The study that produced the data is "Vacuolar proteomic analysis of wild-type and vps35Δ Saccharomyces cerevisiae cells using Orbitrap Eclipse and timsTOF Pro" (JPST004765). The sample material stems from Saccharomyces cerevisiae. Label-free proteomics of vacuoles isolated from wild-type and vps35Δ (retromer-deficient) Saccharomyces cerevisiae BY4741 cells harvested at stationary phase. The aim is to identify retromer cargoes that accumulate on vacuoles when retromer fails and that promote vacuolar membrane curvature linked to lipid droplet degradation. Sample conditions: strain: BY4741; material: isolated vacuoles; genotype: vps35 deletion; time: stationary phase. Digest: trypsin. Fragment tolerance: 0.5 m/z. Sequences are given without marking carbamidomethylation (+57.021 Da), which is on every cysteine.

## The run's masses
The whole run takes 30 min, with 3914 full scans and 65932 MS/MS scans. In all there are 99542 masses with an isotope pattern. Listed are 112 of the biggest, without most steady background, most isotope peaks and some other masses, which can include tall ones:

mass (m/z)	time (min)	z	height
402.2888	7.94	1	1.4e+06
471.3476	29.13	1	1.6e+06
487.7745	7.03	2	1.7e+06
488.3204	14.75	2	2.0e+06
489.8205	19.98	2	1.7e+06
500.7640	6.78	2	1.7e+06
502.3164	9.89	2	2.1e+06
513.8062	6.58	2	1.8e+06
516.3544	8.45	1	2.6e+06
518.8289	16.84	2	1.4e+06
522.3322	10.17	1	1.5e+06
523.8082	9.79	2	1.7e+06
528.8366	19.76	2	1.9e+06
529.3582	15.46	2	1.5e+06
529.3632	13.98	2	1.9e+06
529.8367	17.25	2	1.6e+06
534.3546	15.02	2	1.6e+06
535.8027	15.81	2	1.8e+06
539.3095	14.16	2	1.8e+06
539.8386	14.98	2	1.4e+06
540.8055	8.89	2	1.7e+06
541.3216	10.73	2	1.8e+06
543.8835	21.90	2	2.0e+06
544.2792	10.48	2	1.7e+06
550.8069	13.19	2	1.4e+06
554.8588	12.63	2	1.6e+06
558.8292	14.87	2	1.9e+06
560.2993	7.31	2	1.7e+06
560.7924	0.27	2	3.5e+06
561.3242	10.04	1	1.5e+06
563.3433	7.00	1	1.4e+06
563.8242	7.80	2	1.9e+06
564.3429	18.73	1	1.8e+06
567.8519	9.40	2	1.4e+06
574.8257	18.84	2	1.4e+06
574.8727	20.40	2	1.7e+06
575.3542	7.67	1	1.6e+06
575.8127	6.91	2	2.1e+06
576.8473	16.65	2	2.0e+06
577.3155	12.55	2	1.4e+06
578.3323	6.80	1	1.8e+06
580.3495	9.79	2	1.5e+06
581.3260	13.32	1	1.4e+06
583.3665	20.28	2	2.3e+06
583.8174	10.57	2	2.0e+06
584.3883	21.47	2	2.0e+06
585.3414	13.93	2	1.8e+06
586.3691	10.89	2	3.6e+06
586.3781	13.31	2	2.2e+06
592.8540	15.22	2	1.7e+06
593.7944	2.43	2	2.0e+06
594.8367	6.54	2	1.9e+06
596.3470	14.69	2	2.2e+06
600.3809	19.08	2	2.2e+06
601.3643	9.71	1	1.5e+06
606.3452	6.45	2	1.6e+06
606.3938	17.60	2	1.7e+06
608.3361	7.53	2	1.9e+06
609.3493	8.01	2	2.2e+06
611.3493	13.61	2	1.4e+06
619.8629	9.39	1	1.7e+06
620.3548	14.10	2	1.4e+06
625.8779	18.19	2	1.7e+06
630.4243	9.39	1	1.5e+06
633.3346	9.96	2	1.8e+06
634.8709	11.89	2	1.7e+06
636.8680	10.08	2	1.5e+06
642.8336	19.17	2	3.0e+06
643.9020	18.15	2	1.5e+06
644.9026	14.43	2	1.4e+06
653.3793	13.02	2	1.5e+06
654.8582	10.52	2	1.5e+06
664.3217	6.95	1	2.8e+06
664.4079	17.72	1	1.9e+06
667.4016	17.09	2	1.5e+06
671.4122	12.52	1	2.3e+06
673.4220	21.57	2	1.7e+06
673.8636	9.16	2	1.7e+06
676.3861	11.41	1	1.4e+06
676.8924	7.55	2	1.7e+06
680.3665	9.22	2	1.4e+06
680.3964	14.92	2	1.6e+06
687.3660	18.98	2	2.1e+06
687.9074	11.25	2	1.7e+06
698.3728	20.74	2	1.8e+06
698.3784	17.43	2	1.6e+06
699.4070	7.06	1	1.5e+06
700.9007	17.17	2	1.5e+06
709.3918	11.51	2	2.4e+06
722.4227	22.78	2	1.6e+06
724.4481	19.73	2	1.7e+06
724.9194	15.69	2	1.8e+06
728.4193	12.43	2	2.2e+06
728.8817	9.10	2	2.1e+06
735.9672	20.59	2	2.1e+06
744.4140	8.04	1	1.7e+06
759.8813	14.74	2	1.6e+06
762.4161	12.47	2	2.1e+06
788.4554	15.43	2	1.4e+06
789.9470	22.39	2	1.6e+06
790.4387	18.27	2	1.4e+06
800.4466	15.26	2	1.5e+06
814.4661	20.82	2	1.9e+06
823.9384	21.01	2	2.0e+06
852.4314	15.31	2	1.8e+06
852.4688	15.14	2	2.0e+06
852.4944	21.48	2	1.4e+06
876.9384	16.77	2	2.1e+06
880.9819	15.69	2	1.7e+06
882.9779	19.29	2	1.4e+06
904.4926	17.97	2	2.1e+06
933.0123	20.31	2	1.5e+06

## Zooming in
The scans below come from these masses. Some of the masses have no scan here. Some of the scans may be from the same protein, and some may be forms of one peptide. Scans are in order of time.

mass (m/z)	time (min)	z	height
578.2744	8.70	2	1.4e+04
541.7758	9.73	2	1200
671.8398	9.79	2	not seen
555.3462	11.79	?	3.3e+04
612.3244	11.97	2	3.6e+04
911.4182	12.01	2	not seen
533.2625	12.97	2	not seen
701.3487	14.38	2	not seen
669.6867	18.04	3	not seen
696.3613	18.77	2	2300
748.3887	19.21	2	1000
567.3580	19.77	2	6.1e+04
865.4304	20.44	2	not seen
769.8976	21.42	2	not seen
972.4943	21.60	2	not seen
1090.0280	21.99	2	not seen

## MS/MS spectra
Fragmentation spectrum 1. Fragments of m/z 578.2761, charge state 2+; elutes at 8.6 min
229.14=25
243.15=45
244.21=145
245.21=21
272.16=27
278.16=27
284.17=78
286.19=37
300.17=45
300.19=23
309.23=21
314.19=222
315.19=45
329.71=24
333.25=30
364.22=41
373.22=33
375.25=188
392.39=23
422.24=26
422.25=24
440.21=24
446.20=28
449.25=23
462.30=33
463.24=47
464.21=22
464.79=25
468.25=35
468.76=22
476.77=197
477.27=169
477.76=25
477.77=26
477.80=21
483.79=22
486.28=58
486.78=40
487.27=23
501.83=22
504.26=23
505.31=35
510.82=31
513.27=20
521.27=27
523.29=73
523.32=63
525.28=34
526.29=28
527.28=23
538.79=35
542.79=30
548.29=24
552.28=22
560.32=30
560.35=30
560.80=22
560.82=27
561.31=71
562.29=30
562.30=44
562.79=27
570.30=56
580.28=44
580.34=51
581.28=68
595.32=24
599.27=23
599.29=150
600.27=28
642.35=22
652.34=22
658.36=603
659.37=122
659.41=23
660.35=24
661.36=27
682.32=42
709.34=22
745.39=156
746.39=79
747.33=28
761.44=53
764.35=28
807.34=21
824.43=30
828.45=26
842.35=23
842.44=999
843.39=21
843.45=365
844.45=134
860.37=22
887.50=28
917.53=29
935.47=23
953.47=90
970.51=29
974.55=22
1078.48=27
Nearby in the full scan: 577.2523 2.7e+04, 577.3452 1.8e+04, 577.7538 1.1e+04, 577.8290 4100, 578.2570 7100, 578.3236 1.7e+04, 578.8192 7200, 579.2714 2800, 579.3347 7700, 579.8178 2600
Assigned peaks:
244.21: y2 +PK
375.25: y3 +M
504.26: y4 +E
561.31: y5 +G
658.36: y6 +P
745.39: y7 +S
842.44: y8 +P
970.51: y9 +Q
314.19: b3 +ANQ
595.32: b6 +PSP
652.34: b7 +G
824.43: y8-H2O
953.47: y9-NH3
476.77: y9-H2O^2+
764.35: b8-NH3
286.19: a3
562.29: y5 isotope
659.37: y6 isotope
746.39: y7 isotope
843.39: y8 isotope
Best match: ANQPSPGEMPK (firm, 99%)
From: Sporulation protein RMD8 (RMD8, P43620)

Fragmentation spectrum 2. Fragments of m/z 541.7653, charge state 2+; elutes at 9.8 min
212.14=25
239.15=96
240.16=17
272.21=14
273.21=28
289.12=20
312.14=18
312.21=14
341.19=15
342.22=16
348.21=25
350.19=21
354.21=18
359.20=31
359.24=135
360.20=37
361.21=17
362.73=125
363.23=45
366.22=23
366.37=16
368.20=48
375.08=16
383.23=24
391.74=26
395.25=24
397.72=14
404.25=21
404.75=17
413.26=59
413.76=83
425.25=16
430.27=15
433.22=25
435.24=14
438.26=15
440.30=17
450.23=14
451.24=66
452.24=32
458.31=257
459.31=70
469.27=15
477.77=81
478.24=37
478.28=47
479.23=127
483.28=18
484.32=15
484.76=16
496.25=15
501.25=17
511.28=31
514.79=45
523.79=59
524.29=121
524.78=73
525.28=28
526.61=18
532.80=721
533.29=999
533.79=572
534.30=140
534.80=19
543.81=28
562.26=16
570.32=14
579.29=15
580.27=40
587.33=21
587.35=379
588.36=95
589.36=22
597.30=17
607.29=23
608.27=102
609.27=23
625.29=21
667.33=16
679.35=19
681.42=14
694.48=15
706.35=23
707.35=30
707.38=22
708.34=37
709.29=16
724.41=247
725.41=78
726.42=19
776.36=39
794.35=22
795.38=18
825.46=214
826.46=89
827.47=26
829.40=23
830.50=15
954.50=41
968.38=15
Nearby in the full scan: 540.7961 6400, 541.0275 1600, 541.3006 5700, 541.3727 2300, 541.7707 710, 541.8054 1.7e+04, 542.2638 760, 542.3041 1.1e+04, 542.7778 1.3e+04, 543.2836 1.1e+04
Assigned peaks:
458.31: y4
587.35: y5 +E
724.41: y6 +H
825.46: y7 +T
413.26: y7^2+
954.50: y8 +E
477.77: y8^2+
625.29: b5
478.28: b4-H2O
479.23: b4-NH3
607.29: b5-H2O
608.27: b5-NH3
794.35: b7-NH3
359.24: y3 or b3
362.73: y6^2+ or b6^2+
532.80: parent-H2O^2+
459.31: y4 isotope
588.36: y5 isotope
609.27: b5-NH3 isotope
725.41: y6 isotope
826.46: y7 isotope
Best match: QETHEVSPR (firm, 99%)
From: Sporulation protein RMD8 (RMD8, P43620)

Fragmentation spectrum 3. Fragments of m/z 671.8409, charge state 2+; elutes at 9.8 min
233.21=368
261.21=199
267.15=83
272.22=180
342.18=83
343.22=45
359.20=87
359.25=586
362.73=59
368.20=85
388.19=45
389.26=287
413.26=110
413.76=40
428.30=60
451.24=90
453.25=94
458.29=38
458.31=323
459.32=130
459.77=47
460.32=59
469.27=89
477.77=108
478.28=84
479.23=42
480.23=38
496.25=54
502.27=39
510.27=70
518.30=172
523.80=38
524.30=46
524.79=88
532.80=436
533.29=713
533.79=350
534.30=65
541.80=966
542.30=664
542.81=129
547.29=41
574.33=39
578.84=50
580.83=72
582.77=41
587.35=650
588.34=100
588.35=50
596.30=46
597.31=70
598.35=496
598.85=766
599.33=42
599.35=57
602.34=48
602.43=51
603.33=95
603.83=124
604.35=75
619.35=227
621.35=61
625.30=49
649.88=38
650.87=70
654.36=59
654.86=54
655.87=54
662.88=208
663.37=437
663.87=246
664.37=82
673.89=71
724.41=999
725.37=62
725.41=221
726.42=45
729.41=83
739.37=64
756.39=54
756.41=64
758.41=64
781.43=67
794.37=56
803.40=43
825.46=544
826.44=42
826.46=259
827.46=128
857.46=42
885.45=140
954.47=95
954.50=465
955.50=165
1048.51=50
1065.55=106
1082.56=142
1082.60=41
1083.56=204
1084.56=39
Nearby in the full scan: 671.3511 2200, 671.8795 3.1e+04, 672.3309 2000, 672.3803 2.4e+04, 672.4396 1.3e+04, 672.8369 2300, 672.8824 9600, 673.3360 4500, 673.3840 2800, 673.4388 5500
Relative to scan 2, the neutral mass is about 260.15 Da heavier. The peaks in common include scan 2's y4, y5, y6, y7, y7^2+, y8 and y8^2+. Moved by the same mass: scan 2's b5 to 885.45 (b7 here).
Assigned peaks:
272.22: y2 +PR
359.25: y3 +S
458.31: y4 +V
587.35: y5 +E
724.41: y6 +H
362.73: y6^2+
825.46: y7 +T
413.26: y7^2+
954.50: y8 +E
477.77: y8^2+
1082.56: y9 +Q
541.80: y9^2+
598.35: y10^2+ +L
261.21: b2 +FL
389.26: b3 +Q
518.30: b4 +E
619.35: b5 +T
756.41: b6 +H
885.45: b7 +E
342.18: y3-NH3
1065.55: y9-NH3
602.34: b5-NH3
739.37: b6-NH3
233.21: a2
857.46: a7
662.88: parent-H2O^2+
459.32: y4 isotope
588.34: y5 isotope
725.37: y6 isotope
826.44: y7 isotope
955.50: y8 isotope
Best match: FLQETHEVSPR (firm, 99%)
From: Sporulation protein RMD8 (RMD8, P43620)

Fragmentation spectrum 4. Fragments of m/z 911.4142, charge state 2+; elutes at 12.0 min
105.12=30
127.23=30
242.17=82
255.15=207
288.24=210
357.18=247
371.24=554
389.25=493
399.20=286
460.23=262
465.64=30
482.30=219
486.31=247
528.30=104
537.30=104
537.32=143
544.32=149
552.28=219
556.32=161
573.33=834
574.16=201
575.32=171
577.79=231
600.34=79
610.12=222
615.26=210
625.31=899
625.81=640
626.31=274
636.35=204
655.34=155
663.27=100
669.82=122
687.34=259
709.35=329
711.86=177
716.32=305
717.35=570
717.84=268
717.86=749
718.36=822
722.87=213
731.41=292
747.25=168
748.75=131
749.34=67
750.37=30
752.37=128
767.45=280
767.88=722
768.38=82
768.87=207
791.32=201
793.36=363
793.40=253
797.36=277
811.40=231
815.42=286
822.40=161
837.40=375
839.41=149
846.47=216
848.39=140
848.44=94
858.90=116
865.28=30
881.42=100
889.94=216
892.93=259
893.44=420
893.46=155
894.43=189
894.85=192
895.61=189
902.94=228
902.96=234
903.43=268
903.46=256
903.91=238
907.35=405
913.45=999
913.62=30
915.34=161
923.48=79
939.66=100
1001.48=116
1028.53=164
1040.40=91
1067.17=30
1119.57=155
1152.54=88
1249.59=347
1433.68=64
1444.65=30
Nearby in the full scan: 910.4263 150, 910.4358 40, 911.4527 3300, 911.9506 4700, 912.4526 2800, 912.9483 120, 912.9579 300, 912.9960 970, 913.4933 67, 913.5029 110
Assigned peaks:
552.28: y4
881.42: y7 +SQN
528.30: y9^2+ +SS
1152.54: y10 +P
1249.59: y11 +P
625.31: y11^2+
1433.68: y13 +PS
717.35: y13^2+
767.88: y14^2+ +T
811.40: y15^2+ +S
288.24: b3 +SIS
389.25: b4 +T
486.31: b5 +P
573.33: b6 +S
767.45: b8 +PP
1028.53: b11 +SSS
371.24: b4-H2O
749.34: b8-H2O
923.48: b10-H2O
913.62: a10
574.16: b6 isotope
Best match: SISTPSPPSSSQNDFDR (firm, 99%)
From: Sporulation protein RMD8 (RMD8, P43620)

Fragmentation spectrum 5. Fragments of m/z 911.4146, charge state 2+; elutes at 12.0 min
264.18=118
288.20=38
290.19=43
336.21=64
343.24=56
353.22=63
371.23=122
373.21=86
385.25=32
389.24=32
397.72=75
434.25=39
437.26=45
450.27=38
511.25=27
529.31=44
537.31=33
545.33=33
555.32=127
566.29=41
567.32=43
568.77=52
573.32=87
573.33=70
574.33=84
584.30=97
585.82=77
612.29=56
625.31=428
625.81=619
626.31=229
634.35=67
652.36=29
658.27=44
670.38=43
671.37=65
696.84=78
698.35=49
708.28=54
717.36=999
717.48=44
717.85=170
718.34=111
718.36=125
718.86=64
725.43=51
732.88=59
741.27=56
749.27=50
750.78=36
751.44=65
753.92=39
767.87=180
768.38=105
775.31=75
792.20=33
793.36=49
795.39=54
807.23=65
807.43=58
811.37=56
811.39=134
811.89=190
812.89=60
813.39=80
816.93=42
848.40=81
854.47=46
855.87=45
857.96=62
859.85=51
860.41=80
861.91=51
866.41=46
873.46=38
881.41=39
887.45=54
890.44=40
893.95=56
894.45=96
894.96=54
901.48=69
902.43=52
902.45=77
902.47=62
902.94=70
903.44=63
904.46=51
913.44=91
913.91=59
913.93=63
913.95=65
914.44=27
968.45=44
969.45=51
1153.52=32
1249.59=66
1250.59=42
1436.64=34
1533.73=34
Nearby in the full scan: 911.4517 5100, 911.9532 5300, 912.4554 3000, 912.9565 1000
The same precursor as scan 4 and at about the same time. The peaks in common include scan 4's b4, b6, y7, y11, y11^2+, y13^2+, y14^2+ and y15^2+.
Assigned peaks:
290.19: y2 +DR
437.26: y3 +F
881.41: y7
968.45: y8 +S
1249.59: y11 +PPS
625.31: y11^2+
717.36: y13^2+ +PS
767.87: y14^2+ +T
811.39: y15^2+ +S
288.20: b3 +SIS
389.24: b4 +T
573.32: b6 +PS
670.38: b7 +P
854.47: b9 +PS
371.23: b4-H2O
555.32: b6-H2O
652.36: b7-H2O
545.33: a6
913.44: a10
1250.59: y11 isotope
Best match: SISTPSPPSSSQNDFDR (firm, 99%)
From: Sporulation protein RMD8 (RMD8, P43620)

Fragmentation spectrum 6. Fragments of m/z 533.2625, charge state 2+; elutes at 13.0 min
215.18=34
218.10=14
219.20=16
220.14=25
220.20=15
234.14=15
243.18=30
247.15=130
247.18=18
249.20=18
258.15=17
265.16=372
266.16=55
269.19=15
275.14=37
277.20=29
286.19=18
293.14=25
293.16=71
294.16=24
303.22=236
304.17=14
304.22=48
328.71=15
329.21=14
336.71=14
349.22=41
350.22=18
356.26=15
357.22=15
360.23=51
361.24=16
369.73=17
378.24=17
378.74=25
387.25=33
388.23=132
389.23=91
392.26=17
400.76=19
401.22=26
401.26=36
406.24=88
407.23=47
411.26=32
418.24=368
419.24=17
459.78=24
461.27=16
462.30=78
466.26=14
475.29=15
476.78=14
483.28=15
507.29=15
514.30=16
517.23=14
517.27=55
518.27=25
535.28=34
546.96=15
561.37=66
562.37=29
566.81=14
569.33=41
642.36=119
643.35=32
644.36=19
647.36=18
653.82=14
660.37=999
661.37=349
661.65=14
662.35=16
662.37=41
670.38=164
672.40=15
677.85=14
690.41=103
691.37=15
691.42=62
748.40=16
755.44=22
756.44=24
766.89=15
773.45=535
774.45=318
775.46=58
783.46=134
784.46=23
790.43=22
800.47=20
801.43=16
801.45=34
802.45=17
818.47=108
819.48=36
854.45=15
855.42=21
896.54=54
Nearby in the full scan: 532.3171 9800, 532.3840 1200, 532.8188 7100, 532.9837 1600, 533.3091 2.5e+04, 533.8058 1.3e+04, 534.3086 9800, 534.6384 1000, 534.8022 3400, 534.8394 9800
Assigned peaks:
303.22: y2 +QR
418.24: y3 +D
660.37: y5 +EI
773.45: y6 +L
387.25: y6^2+
293.16: b2 +EY
406.24: b3 +L
535.28: b4 +E
401.26: y3-NH3
642.36: y5-H2O
755.44: y6-H2O
756.44: y6-NH3
275.14: b2-H2O
388.23: b3-H2O
517.27: b4-H2O
265.16: a2
419.24: y3 isotope
518.27: b4-H2O isotope
661.37: y5 isotope
774.45: y6 isotope
Best match: EYLEIDQR (firm, 99%)
From: Sporulation protein RMD8 (RMD8, P43620)

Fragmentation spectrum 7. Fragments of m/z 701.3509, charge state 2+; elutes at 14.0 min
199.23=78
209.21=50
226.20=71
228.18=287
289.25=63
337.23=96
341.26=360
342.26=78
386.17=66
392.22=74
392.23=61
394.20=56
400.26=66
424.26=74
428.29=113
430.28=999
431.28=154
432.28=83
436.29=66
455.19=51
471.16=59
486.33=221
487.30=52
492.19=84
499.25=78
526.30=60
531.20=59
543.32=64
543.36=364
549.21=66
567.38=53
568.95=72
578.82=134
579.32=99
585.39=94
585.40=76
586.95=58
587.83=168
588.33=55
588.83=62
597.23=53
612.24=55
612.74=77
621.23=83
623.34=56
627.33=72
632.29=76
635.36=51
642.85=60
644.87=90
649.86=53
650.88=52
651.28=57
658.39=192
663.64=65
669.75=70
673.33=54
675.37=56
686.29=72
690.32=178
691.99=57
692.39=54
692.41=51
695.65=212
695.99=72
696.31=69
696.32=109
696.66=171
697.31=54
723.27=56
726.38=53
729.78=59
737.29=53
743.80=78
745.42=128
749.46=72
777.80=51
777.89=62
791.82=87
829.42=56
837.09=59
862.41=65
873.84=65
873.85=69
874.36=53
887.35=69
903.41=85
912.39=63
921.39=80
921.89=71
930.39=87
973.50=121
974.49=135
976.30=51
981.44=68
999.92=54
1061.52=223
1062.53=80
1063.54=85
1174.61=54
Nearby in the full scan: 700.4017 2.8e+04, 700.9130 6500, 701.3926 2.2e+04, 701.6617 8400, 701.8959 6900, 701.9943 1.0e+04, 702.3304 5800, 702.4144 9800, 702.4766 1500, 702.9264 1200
Assigned peaks:
430.28: y4
658.39: y6 +DI
745.42: y7 +S
974.49: y9 +DN
1061.52: y10 +S
1174.61: y11 +L
587.83: y11^2+
228.18: b2 +NI
341.26: b3 +L
428.29: b4 +S
726.38: b7-H2O
400.26: a4
543.36: y5 or b5
431.28: y4 isotope
1062.53: y10 isotope
Best match: NILSDNSDIPSAR (firm, 99%)
From: Sporulation protein RMD8 (RMD8, P43620)

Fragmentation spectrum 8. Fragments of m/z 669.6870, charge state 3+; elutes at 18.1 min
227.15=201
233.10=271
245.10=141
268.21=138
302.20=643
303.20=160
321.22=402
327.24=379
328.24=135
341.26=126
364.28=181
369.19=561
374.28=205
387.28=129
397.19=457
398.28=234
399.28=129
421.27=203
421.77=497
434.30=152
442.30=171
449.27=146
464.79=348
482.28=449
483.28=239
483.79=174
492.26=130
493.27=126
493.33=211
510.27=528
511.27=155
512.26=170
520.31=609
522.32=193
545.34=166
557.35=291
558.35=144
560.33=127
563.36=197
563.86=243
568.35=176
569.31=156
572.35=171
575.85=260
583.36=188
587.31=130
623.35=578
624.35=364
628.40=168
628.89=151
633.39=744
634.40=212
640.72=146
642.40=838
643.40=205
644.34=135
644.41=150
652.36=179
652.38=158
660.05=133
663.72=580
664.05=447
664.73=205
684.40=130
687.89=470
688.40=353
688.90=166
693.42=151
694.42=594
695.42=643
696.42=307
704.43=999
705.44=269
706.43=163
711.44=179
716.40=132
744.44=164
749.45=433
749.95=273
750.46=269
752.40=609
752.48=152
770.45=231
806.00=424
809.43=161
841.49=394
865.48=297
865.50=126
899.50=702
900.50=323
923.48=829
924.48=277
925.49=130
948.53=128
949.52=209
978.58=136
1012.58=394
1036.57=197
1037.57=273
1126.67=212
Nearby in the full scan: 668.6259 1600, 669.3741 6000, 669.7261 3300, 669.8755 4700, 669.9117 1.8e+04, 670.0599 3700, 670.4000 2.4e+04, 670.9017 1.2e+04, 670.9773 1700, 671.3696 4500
Assigned peaks:
321.22: y3 +SSK
449.27: y4 +Q
520.31: y5 +A
633.39: y6 +I
704.43: y7 +A
841.49: y8 +H
464.79: y9^2+ +S
628.40: y12^2+ +LTL
749.45: y14^2+ +IE
806.00: y15^2+ +I
397.19: b4
510.27: b5 +I
623.35: b6 +I
752.40: b7 +E
865.48: b8 +L
483.79: b9^2+ +T
652.36: b12^2+ +LSH
687.89: b13^2+ +A
744.44: b14^2+ +I
492.26: b5-H2O
948.53: b9-H2O
663.72: parent-H2O^3+
511.27: b5 isotope
634.40: y6 isotope
705.44: y7 isotope
Best match: SGDHIIELTLSHAIAQSSK (firm, 99%)
From: Sporulation protein RMD8 (RMD8, P43620)

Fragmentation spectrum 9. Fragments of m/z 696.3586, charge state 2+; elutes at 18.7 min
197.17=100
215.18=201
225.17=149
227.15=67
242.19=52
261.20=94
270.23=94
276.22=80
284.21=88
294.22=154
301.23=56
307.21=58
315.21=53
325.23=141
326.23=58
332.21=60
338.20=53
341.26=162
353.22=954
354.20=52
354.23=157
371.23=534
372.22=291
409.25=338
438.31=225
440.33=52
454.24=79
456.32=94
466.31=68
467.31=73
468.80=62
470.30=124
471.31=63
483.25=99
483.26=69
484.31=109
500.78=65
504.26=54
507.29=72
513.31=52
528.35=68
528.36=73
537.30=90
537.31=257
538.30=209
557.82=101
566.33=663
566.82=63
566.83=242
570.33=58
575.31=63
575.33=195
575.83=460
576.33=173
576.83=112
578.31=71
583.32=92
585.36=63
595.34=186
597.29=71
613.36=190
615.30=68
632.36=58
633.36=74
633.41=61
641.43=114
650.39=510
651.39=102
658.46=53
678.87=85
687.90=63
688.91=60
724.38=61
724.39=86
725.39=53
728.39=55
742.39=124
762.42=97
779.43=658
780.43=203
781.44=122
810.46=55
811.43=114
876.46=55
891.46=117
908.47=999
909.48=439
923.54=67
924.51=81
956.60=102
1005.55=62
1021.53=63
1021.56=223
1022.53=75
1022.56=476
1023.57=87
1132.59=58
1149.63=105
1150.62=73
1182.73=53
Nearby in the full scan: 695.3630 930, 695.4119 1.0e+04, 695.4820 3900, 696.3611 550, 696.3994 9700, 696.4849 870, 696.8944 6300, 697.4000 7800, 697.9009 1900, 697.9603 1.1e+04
Assigned peaks:
294.22: y2 +FK
409.25: y3 +D
537.31: y4 +Q
650.39: y5 +L
779.43: y6 +E
908.47: y7 +E
1021.56: y8 +I
1149.63: y9 +Q
575.33: y9^2+
371.23: b3 +EIQ
484.31: b4 +I
613.36: b5 +E
742.39: b6 +E
276.22: y2-H2O
632.36: y5-H2O
633.36: y5-NH3
762.42: y6-NH3
891.46: y7-NH3
1132.59: y9-NH3
566.33: y9-H2O^2+
225.17: b2-H2O
353.22: b3-H2O
466.31: b4-H2O
467.31: b4-NH3
595.34: b5-H2O
724.39: b6-H2O
215.18: a2
456.32: a4
585.36: a5
651.39: y5 isotope
780.43: y6 isotope
909.48: y7 isotope
1022.53: y8 isotope
1150.62: y9 isotope
Best match: EIQIEELQDFK (firm, 99%)
From: Nucleoporin NUP120 (NUP120, P35729)

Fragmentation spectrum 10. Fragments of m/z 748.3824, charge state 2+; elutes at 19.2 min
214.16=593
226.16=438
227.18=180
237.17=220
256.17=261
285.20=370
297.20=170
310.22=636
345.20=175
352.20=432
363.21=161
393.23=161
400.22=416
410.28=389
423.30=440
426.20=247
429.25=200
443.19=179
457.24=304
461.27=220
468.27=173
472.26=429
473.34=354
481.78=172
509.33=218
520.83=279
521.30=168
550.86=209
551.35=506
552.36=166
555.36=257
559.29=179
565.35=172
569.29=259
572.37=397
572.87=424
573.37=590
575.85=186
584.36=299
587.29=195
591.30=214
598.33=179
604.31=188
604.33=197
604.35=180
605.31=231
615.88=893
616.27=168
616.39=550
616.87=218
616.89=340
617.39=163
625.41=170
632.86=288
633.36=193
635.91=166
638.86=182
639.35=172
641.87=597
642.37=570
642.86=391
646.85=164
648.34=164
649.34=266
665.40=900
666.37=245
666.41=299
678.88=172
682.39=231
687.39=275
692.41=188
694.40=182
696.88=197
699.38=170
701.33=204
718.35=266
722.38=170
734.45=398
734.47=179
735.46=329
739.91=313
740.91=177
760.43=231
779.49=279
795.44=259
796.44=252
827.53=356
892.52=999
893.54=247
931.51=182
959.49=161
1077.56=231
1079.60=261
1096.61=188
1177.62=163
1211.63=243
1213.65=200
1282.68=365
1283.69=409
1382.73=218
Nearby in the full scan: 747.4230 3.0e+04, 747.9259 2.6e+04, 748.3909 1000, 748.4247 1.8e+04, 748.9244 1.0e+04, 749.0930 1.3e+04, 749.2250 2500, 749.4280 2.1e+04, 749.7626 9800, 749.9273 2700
Assigned peaks:
310.22: y2 +YK
423.30: y3 +L
551.35: y4 +Q
665.40: y5 +N
892.52: y7 +NL
1096.61: y9 +GF
1211.63: y10 +D
1282.68: y11 +A
641.87: y11^2+
214.16: b2 +NV
285.20: b3 +A
400.22: b4 +D
457.24: b5 +G
604.33: b6 +F
718.35: b7 +N
648.34: y5-NH3
1079.60: y9-NH3
587.29: b6-NH3
701.33: b7-NH3
429.25: a5
552.36: y4 isotope
666.37: y5 isotope
893.54: y7 isotope
Best match: NVADGFNLNQLYK (firm, 99%)
From: Sporulation protein RMD8 (RMD8, P43620)

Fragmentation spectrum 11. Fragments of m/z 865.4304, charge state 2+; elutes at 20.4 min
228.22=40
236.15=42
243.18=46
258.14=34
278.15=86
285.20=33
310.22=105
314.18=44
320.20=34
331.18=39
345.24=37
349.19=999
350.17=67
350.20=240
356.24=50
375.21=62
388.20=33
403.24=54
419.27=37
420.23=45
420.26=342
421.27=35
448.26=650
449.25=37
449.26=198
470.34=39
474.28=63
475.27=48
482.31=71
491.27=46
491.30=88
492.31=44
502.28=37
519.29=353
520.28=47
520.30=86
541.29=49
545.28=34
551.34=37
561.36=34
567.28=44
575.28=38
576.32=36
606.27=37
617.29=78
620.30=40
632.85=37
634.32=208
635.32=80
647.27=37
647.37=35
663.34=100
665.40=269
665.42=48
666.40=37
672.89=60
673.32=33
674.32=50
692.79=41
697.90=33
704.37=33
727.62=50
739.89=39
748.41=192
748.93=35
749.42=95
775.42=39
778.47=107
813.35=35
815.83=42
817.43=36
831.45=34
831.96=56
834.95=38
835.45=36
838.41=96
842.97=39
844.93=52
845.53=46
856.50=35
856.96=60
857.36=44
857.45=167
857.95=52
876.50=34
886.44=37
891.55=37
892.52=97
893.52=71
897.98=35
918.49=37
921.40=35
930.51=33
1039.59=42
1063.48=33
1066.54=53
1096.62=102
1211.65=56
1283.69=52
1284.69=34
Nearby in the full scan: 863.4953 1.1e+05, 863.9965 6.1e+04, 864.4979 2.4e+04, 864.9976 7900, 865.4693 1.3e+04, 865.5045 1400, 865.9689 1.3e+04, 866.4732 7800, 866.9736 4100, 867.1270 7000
Compared with scan 10, this peptide measures about 234.10 Da heavier. Shared peaks include scan 10's y2, y4, y5, y7, y9 and y10. Moved by the same mass: scan 10's b2 to 448.26 (b4 here), b3 to 519.29 (b5 here), b4 to 634.32 (b6 here), b6 to 838.41 (b8 here).
Assigned peaks:
310.22: y2 +YK
551.34: y4 +QL
665.40: y5 +N
778.47: y6 +L
892.52: y7 +N
1039.59: y8 +F
1096.62: y9 +G
1211.65: y10 +D
748.41: y13^2+ +NVA
349.19: b3 +AYN
448.26: b4 +V
519.29: b5 +A
634.32: b6 +D
838.41: b8 +GF
647.37: y5-H2O
331.18: b3-H2O
502.28: b5-NH3
617.29: b6-NH3
673.32: b7-H2O
674.32: b7-NH3
420.26: a4
491.30: a5
663.34: a7
350.17: b3 isotope
449.25: b4 isotope
635.32: b6 isotope
893.52: y7 isotope
Best match: AYNVADGFNLNQLYK (firm, 99%)
From: Sporulation protein RMD8 (RMD8, P43620)

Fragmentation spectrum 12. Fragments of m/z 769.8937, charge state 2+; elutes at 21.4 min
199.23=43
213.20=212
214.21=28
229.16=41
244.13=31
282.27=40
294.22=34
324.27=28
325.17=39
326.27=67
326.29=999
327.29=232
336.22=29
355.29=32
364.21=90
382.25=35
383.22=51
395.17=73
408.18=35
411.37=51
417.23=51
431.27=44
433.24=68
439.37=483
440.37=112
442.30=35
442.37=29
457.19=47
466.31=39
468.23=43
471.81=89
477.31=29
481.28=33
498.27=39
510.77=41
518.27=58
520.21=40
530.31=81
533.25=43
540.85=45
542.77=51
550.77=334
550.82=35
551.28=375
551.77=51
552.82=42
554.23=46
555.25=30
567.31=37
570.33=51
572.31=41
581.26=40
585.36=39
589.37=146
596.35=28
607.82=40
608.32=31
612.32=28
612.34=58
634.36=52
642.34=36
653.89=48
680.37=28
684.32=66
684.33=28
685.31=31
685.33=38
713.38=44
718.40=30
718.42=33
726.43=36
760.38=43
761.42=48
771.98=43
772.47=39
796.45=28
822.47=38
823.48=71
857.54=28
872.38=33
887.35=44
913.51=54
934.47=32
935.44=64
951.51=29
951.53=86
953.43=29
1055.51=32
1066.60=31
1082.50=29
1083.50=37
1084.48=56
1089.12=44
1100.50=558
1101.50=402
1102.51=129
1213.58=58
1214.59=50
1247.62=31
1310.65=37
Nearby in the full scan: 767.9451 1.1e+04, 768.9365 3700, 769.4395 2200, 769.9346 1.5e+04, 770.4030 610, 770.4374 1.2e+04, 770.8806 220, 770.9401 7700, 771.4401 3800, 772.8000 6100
Assigned peaks:
417.23: y3 +NHF
530.31: y4 +L
1100.50: y9
550.77: y9^2+
1213.58: y10 +I
213.20: b2 +LV
326.29: b3 +L
439.37: b4 +I
1082.50: y9-H2O
1083.50: y9-NH3
411.37: a4
440.37: b4 isotope
1101.50: y9 isotope
1214.59: y10 isotope
Best match: LVLIPEDDNLNHF (firm, 98%)
From: Sporulation protein RMD8 (RMD8, P43620)

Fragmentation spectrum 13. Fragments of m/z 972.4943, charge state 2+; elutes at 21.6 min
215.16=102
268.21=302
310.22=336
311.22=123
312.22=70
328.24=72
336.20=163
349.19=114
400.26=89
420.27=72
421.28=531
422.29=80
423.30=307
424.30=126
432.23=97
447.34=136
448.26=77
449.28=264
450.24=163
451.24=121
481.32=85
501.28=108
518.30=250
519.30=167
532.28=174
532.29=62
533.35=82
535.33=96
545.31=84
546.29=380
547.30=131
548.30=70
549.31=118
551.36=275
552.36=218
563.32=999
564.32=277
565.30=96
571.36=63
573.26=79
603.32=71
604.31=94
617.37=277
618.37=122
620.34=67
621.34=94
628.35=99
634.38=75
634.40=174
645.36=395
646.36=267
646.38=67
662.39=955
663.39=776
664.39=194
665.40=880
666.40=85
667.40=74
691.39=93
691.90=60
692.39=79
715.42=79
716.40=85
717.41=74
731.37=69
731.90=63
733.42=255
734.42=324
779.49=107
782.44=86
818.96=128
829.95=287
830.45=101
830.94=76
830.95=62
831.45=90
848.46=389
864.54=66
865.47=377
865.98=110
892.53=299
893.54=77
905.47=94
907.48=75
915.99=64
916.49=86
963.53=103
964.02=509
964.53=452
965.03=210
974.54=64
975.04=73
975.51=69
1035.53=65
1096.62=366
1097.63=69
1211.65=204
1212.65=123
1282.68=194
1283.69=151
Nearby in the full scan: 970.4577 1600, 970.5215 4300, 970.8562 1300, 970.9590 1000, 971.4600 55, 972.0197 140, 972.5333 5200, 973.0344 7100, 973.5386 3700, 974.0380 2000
Relative to scan 11, this peptide measures about 214.13 Da heavier. The peaks in common include scan 11's y2, y4, y5, y7, y9 and y10. Shifted by that mass: that scan's b3 to 563.32 (b5 here), b4 to 662.39 (b6 here), b5 to 733.42 (b7 here), b6 to 848.46 (b8 here).
Assigned peaks:
310.22: y2 +YK
423.30: y3 +L
551.36: y4 +Q
665.40: y5 +N
892.53: y7 +NL
1096.62: y9 +GF
1211.65: y10 +D
1282.68: y11 +A
691.39: y12^2+ +V
829.95: y14^2+ +YN
865.47: y15^2+ +A
915.99: y16^2+ +T
215.16: b2 +IT
449.28: b4 +AY
563.32: b5 +N
662.39: b6 +V
733.42: b7 +A
848.46: b8 +D
905.47: b9 +G
268.21: b3-H2O
545.31: b5-H2O
546.29: b5-NH3
645.36: b6-NH3
715.42: b7-H2O
716.40: b7-NH3
830.45: b8-H2O
1035.53: b10-NH3
421.28: a4
535.33: a5
634.40: a6
963.53: parent-H2O^2+
547.30: b5-NH3 isotope
564.32: b5 isotope
666.40: y5 isotope
893.54: y7 isotope
1097.63: y9 isotope
1212.65: y10 isotope
1283.69: y11 isotope
Best match: ITAYNVADGFNLNQLYK (firm, 99%)
From: Sporulation protein RMD8 (RMD8, P43620)

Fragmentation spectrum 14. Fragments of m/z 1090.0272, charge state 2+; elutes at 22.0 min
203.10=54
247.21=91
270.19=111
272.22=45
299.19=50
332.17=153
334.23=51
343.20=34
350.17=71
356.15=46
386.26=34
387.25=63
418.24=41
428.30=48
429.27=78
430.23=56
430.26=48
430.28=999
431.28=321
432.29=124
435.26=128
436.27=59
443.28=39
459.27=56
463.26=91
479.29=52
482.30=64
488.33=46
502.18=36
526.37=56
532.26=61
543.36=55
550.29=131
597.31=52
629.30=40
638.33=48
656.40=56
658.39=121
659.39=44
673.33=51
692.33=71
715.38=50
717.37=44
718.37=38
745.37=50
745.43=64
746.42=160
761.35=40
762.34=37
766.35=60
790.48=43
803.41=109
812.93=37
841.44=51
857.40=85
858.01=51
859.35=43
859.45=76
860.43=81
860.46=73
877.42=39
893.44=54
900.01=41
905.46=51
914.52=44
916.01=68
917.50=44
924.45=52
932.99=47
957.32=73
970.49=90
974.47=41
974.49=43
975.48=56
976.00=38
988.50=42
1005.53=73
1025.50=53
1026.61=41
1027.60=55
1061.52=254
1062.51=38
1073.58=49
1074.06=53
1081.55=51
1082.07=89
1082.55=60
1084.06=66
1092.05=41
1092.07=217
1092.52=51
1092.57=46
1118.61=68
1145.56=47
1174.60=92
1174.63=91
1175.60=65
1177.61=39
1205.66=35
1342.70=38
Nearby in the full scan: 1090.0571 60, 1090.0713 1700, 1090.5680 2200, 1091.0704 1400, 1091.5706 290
Relative to scan 7, the neutral mass is about 777.35 Da heavier. Recurring here: scan 7's y4, y6, y7, y9, y10 and y11. Moved by the same mass: that scan's b2 to 1005.53 (b9 here), b3 to 1118.61 (b10 here), b4 to 1205.66 (b11 here).
Assigned peaks:
430.28: y4
543.36: y5 +I
658.39: y6 +D
745.43: y7 +S
859.45: y8 +N
974.49: y9 +D
1061.52: y10 +S
1174.60: y11 +L
350.17: b3 +FSD
463.26: b4 +I
550.29: b5 +S
1005.53: b9
1118.61: b10 +L
1205.66: b11 +S
526.37: y5-NH3
841.44: y8-H2O
332.17: b3-H2O
532.26: b5-H2O
988.50: b9-NH3
435.26: a4
1177.61: a11
431.28: y4 isotope
659.39: y6 isotope
1062.51: y10 isotope
Best match: FSDISIDNILSDNSDIPSAR (firm, 99%)
From: Sporulation protein RMD8 (RMD8, P43620)

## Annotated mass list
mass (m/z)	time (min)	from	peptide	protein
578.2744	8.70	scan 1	ANQPSPGEMPK	RMD8
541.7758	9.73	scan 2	QETHEVSPR	RMD8
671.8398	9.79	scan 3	FLQETHEVSPR	RMD8
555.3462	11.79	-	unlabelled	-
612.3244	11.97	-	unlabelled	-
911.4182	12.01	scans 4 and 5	SISTPSPPSSSQNDFDR	RMD8
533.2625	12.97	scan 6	EYLEIDQR	RMD8
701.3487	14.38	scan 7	NILSDNSDIPSAR	RMD8
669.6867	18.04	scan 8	SGDHIIELTLSHAIAQSSK	RMD8
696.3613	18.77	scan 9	EIQIEELQDFK	NUP120
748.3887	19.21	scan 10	NVADGFNLNQLYK	RMD8
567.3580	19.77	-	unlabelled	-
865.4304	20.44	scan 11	AYNVADGFNLNQLYK	RMD8
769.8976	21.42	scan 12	LVLIPEDDNLNHF	RMD8
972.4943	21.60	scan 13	ITAYNVADGFNLNQLYK	RMD8
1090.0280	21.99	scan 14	FSDISIDNILSDNSDIPSAR	RMD8

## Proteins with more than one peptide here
- Scans 1, 2, 3, 4, 5, 6, 7, 8, 10, 11, 12, 13 and 14: 12 peptides of Sporulation protein RMD8 (RMD8, P43620). These scans cover residues 5-15, 82-101, 141-153, 191-218, 392-408, 497-515 and 593-600 of its 662 residues.